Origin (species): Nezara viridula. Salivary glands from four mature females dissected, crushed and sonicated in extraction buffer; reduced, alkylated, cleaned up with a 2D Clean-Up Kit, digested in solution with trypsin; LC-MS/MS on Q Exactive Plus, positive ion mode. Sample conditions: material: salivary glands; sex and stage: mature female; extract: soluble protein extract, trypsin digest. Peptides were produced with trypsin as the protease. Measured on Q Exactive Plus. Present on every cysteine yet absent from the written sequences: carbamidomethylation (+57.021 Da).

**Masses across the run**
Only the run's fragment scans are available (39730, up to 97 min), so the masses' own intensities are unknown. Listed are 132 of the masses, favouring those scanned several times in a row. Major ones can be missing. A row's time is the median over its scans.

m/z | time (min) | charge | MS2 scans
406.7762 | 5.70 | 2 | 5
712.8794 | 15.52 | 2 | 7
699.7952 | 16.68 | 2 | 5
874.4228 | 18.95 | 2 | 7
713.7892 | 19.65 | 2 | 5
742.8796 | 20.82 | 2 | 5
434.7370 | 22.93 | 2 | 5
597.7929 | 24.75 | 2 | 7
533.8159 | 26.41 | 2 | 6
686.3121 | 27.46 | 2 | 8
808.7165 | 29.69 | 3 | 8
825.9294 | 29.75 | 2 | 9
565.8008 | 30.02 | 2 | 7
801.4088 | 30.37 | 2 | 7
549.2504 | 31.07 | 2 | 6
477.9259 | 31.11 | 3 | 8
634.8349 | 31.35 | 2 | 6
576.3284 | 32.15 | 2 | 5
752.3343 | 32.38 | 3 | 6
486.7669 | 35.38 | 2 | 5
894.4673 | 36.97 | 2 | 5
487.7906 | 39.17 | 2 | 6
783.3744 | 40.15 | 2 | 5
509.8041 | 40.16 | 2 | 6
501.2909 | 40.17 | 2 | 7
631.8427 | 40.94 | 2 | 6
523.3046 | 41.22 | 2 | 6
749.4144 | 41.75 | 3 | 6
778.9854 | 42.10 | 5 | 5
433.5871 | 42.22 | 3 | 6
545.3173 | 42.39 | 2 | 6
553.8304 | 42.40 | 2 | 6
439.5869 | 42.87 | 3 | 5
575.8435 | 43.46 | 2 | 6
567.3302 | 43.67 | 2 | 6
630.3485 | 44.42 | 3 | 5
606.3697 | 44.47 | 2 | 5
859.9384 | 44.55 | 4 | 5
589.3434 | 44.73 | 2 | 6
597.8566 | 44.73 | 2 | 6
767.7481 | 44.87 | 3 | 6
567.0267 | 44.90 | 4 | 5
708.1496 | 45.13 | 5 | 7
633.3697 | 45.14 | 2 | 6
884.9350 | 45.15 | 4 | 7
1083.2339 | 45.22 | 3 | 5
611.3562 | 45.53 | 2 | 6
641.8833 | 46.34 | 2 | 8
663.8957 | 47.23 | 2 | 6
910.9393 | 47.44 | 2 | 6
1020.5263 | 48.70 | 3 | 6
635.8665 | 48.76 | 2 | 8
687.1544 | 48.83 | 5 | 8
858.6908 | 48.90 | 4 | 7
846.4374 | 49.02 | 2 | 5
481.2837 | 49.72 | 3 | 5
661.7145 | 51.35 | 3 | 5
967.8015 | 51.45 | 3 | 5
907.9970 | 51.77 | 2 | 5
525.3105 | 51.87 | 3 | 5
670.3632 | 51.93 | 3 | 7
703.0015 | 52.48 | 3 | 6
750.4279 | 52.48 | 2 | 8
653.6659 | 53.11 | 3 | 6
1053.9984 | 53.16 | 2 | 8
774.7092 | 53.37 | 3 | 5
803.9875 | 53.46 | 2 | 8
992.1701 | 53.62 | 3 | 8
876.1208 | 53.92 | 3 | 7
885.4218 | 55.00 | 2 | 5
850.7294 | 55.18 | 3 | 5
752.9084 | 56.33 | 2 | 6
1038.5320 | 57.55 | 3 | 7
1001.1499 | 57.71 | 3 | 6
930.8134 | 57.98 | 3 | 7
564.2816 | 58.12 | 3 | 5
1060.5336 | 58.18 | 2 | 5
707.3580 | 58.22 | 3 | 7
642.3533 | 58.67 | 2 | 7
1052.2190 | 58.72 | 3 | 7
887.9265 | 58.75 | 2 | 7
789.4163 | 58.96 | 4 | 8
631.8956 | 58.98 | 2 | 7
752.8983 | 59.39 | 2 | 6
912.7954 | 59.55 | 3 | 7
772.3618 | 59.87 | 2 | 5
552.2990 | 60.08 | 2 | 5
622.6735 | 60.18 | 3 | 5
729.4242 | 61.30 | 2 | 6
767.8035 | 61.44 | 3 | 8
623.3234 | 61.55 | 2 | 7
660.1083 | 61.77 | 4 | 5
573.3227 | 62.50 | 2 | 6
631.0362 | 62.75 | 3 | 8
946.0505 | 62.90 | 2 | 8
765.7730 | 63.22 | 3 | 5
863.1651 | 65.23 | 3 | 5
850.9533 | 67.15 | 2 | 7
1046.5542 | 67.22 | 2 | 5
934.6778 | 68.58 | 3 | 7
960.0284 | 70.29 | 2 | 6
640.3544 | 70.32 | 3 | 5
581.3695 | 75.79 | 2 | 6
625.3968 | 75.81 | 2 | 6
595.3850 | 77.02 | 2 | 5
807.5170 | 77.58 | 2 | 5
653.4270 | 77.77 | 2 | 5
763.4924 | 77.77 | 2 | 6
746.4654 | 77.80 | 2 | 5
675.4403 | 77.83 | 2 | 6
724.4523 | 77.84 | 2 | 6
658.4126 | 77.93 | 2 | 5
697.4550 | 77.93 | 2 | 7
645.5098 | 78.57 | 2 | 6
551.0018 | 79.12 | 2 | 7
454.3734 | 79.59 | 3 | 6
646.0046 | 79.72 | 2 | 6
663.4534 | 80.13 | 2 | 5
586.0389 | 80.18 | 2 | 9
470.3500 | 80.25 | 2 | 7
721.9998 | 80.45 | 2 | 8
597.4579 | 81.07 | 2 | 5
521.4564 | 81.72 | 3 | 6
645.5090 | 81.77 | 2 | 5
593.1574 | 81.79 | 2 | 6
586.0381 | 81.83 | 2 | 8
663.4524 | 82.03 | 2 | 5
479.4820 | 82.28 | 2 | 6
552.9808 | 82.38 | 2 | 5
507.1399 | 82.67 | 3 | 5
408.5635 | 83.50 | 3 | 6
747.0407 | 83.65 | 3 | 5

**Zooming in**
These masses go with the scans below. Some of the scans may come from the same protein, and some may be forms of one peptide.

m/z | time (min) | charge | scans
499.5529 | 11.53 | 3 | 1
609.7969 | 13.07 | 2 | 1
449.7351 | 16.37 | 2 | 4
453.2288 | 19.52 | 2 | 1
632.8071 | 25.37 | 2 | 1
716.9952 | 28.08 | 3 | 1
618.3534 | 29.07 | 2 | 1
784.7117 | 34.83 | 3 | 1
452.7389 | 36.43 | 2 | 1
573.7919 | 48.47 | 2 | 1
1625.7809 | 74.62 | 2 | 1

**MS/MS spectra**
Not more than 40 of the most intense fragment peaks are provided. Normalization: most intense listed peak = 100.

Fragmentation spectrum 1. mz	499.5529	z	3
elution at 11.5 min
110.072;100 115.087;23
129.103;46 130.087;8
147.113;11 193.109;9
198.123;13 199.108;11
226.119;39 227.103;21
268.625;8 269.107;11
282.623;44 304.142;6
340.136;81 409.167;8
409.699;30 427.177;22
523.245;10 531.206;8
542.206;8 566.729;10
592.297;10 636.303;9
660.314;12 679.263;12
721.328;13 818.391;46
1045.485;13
Likeliest peptide: HMSAHDPESSAAEK
Confidence: very strong, 99%
Protein: C2H2-type domain-containing protein (NEZAVI_LOCUS5444, A0A9P0EGZ4)
Assigned peaks: Imm-H at 110.072; y1-H2O at 129.103; y1-NH3 at 130.087; y1 at 147.113; internal-PE-CO at 199.108; internal-PE at 227.103; b2 at 269.107; b5²⁺ at 282.623; b6²⁺ at 340.136; b4-H2O at 409.167; y8²⁺ at 409.699; b4 at 427.177; b10-H2O²⁺ at 531.206; b11-H2O²⁺ at 566.729; y6 at 592.297; b6 at 679.263; y8 at 818.391

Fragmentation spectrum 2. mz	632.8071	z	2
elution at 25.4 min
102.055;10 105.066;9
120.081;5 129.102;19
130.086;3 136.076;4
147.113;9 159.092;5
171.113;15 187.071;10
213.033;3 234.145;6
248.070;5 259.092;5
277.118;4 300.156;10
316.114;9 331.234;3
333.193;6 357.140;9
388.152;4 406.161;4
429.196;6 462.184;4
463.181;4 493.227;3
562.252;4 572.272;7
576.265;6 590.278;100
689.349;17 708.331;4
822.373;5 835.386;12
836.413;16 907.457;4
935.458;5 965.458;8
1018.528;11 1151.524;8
Likeliest peptide: LGEEFVPGSDSK
Confidence: very strong, 99%
Protein: peptidylamidoglycolate lyase (NEZAVI_LOCUS3900, A0A9P0E7T0)
Assigned peaks: Imm-E at 102.055; Imm-F at 120.081; y1-H2O at 129.102; y1-NH3 at 130.086; y1 at 147.113; b2 at 171.113; internal-GE at 187.071; y2 at 234.145; internal-EE at 259.092; internal-EF at 277.118; b3 at 300.156; internal-GEE at 316.114; internal-PGSD at 357.140; internal-EEF-H2O at 388.152; internal-EEF at 406.161; b4 at 429.196; internal-GEEF at 463.181; y5 at 493.227; y6-H2O at 572.272; b5 at 576.265; y6 at 590.278; y7 at 689.349; y8 at 836.413; y9 at 965.458; y11 at 1151.524

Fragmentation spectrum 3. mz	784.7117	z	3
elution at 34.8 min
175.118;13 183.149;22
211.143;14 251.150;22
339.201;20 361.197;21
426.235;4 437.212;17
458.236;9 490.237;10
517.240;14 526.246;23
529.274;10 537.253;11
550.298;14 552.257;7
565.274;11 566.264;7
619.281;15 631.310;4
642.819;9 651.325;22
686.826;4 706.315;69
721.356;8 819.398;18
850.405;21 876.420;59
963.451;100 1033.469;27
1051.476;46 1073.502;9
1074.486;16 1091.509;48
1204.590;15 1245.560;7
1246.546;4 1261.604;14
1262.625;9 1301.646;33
Likeliest peptide: LHGEIGNENSPLQSGISEEWR
Confidence: very strong, 99%
Protein: peptidylamidoglycolate lyase (NEZAVI_LOCUS3900, A0A9P0E7T0)
Assigned peaks: y1 at 175.118; internal-PL-CO at 183.149; internal-PL at 211.143; b2 at 251.150; internal-PLQ at 339.201; y2 at 361.197; internal-SPLQ at 426.235; b4 at 437.212; y3 at 490.237; b10-H2O²⁺ at 517.240; b10²⁺ at 526.246; y9-H2O²⁺ at 537.253; b5 at 550.298; y4 at 619.281; b12²⁺ at 631.310; y11-NH3²⁺ at 642.819; y11²⁺ at 651.325; b13-NH3²⁺ at 686.826; y5 at 706.315; b7 at 721.356; y6 at 819.398; b8 at 850.405; y7 at 876.420; y8 at 963.451; b10-H2O at 1033.469; b10 at 1051.476; y9-H2O at 1073.502; y9-NH3 at 1074.486; y9 at 1091.509; y10 at 1204.590; b12 at 1261.604; y11 at 1301.646

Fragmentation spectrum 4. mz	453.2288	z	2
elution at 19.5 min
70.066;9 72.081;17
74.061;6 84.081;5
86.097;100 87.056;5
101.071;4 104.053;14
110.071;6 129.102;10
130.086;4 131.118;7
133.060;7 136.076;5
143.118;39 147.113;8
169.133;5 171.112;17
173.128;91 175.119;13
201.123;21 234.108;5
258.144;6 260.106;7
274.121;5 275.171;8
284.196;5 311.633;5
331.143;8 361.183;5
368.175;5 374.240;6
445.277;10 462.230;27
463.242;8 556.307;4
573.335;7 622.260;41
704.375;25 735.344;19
Likeliest peptide: GLLCTADR
Confidence: very strong, 99%
Protein: peptidylamidoglycolate lyase (NEZAVI_LOCUS3900, A0A9P0E7T0)
Assigned peaks: Imm-T at 74.061; Imm-L/I at 86.097; a2 at 143.118; b2 at 171.112; y1 at 175.119; internal-LC at 274.121; b3 at 284.196; y5²⁺ at 311.633; y3 at 361.183; y6²⁺ at 368.175; y4 at 462.230; y5 at 622.260; y6 at 735.344
Looks chimeric with: SIMQAVQK, 2+, precursor 452.75. Ions: y1 at 147.113; b2 at 201.123; y2 at 275.171; y3 at 374.240; y4 at 445.277; y5 at 573.335; y6 at 704.375

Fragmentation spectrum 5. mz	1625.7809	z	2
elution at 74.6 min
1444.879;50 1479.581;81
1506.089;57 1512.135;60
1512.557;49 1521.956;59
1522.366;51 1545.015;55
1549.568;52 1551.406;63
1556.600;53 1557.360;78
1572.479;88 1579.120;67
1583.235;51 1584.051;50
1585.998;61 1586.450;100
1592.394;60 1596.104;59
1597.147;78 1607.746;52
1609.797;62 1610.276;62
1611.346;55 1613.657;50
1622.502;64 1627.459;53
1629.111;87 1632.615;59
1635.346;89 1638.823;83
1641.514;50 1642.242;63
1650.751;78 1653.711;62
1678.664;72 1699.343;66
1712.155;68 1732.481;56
Likeliest peptide: none found

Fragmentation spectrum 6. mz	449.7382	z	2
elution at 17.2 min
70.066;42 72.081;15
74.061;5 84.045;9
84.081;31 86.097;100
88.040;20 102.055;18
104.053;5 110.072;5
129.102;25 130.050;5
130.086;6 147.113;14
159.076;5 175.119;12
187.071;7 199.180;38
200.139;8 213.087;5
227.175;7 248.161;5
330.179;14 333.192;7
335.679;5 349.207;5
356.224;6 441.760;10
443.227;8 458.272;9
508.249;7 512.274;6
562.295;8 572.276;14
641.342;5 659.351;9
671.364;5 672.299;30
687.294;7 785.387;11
Likeliest peptide: IICYTTK
Confidence: very strong, 99%
Protein: peptidylamidoglycolate lyase (NEZAVI_LOCUS3900, A0A9P0E7T0)
Assigned peaks: Imm-T at 74.061; Imm-K-NH3 at 84.081; Imm-L/I at 86.097; y1-H2O at 129.102; y1-NH3 at 130.086; y1 at 147.113; a2 at 199.180; b2 at 227.175; y2 at 248.161; y3 at 349.207; y4 at 512.274; y5 at 672.299; y6 at 785.387

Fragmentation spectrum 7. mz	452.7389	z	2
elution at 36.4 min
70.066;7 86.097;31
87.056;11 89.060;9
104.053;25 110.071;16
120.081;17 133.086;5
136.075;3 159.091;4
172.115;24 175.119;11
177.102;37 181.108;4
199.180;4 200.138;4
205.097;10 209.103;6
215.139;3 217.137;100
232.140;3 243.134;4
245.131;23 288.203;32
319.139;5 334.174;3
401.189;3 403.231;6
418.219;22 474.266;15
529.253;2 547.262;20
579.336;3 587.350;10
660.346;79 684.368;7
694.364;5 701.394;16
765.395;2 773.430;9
Likeliest peptide: MILEWGR
Confidence: very strong, 99%
Protein: peptidylamidoglycolate lyase (NEZAVI_LOCUS3900, A0A9P0E7T0)
Assigned peaks: Imm-L/I at 86.097; Imm-M at 104.053; Imm-W at 159.091; y1 at 175.119; internal-LE-CO at 215.139; a2 at 217.137; y2 at 232.140; internal-LE at 243.134; b2 at 245.131; y3-NH3 at 401.189; y3 at 418.219; y4-H2O at 529.253; y4 at 547.262; y5 at 660.346; y6 at 773.430

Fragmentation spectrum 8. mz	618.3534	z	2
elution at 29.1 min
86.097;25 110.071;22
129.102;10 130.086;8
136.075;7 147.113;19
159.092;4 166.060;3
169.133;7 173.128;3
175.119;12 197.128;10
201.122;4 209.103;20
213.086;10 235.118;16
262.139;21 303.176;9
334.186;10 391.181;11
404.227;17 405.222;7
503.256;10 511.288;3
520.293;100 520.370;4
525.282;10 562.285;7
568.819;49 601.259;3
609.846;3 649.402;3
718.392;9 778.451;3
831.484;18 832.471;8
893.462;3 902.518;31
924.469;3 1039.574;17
Likeliest peptide: VPHALTLIEDK
Confidence: very strong, 99%
Protein: peptidylamidoglycolate lyase (NEZAVI_LOCUS3900, A0A9P0E7T0)
Assigned peaks: Imm-L/I at 86.097; Imm-H at 110.071; y1-H2O at 129.102; y1-NH3 at 130.086; y1 at 147.113; a2 at 169.133; b2 at 197.128; internal-HA at 209.103; internal-PH at 235.118; y2 at 262.139; b3 at 334.186; y3 at 391.181; b4 at 405.222; y9-H2O²⁺ at 511.288; y9²⁺ at 520.293; y10²⁺ at 568.819; precursor-NH3²⁺ at 609.846; y6 at 718.392; y7 at 831.484; y8 at 902.518; y9 at 1039.574

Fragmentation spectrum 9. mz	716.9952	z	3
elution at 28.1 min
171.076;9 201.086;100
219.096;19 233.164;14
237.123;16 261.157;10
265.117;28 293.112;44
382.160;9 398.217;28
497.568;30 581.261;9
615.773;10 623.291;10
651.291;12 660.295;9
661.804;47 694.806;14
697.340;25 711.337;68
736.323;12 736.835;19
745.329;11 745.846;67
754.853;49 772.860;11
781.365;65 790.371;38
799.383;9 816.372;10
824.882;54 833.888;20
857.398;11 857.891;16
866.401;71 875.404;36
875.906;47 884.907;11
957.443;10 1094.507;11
Likeliest peptide: FIHTNWTGHGGNVSASTYEA
Confidence: very strong, 99%
Protein: 6-phosphogluconate dehydrogenase, decarboxylating (NEZAVI_LOCUS5388, A0A9P0ECU4)
Assigned peaks: y2-H2O at 201.086; y2 at 219.096; a2 at 233.164; internal-TY-CO at 237.123; b2 at 261.157; internal-TY at 265.117; internal-YE at 293.112; y3 at 382.160; b3 at 398.217; b12²⁺ at 661.804; b13²⁺ at 711.337; b14-H2O²⁺ at 745.846; b14²⁺ at 754.853; b6-H2O at 781.365; b15²⁺ at 790.371; b6 at 799.383; b16-H2O²⁺ at 824.882; b16²⁺ at 833.888; b17-H2O²⁺ at 875.404; b17-NH3²⁺ at 875.906; b8 at 957.443; b9 at 1094.507

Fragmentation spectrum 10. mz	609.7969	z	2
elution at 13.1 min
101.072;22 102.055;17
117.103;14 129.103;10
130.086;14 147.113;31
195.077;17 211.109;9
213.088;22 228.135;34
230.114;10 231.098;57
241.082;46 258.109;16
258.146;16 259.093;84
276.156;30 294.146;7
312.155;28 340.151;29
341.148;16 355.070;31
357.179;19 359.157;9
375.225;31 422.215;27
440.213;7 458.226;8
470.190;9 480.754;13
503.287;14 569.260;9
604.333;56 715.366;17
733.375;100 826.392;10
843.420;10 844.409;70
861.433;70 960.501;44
Likeliest peptide: EEPSQSVSVEK
Confidence: moderate, 80%
Protein: histone acetyltransferase (NEZAVI_LOCUS13918, A0A9P0MSR9), if the peptide is right
Assigned peaks: Imm-Q at 101.072; a1 at 102.055; y1-H2O at 129.103; y1-NH3 at 130.086; y1 at 147.113; a2 at 231.098; b2-H2O at 241.082; y2-H2O at 258.146; b2 at 259.093; y2 at 276.156; y3 at 375.225; y9²⁺ at 480.754; y9 at 960.501

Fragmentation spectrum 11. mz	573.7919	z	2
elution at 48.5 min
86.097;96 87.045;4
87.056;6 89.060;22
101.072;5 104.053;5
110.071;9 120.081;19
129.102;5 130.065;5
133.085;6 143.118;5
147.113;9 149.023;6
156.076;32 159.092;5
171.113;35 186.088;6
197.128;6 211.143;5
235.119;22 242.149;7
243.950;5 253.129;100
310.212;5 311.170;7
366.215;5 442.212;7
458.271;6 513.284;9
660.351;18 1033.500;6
Likeliest peptide: LGANMFFLPH
Confidence: very strong, 99%
Protein: peptidylamidoglycolate lyase (NEZAVI_LOCUS3900, A0A9P0E7T0)
Assigned peaks: Imm-L/I at 86.097; Imm-N at 87.056; Imm-M at 104.053; Imm-H at 110.071; Imm-F at 120.081; a2 at 143.118; y1 at 156.076; b2 at 171.113; internal-AN at 186.088; internal-LP at 211.143; y2-H2O at 235.119; b3 at 242.149; y2 at 253.129; y3 at 366.215; y4 at 513.284; y5 at 660.351; y9 at 1033.500

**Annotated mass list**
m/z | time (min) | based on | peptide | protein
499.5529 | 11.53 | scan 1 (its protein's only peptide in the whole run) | HMSAHDPESSAAEK | C2H2-type domain-containing protein (A0A9P0EGZ4) (rests on one peptide)
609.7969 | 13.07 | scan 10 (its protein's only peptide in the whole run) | EEPSQSVSVEK (uncertain) | histone acetyltransferase (A0A9P0MSR9), if the peptide is right (rests on one peptide)
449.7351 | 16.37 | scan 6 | IICYTTK | peptidylamidoglycolate lyase (A0A9P0E7T0)
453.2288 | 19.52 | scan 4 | GLLCTADR | peptidylamidoglycolate lyase (A0A9P0E7T0)
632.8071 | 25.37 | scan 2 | LGEEFVPGSDSK | peptidylamidoglycolate lyase (A0A9P0E7T0)
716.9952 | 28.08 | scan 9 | FIHTNWTGHGGNVSASTYEA | 6-phosphogluconate dehydrogenase, decarboxylating (A0A9P0ECU4)
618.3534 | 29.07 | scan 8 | VPHALTLIEDK | peptidylamidoglycolate lyase (A0A9P0E7T0)
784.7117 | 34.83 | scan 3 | LHGEIGNENSPLQSGISEEWR | peptidylamidoglycolate lyase (A0A9P0E7T0)
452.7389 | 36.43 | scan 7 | MILEWGR | peptidylamidoglycolate lyase (A0A9P0E7T0)
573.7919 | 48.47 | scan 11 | LGANMFFLPH | peptidylamidoglycolate lyase (A0A9P0E7T0)
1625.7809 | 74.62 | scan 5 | no label | -

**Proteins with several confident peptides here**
- Scans 2, 3, 4, 6, 7, 8 and 11: 7 peptides of peptidylamidoglycolate lyase (NEZAVI_LOCUS3900, A0A9P0E7T0). These scans cover residues 38-58, 130-139, 173-184, 220-226, 240-258 and 263-269 of its 442 residues.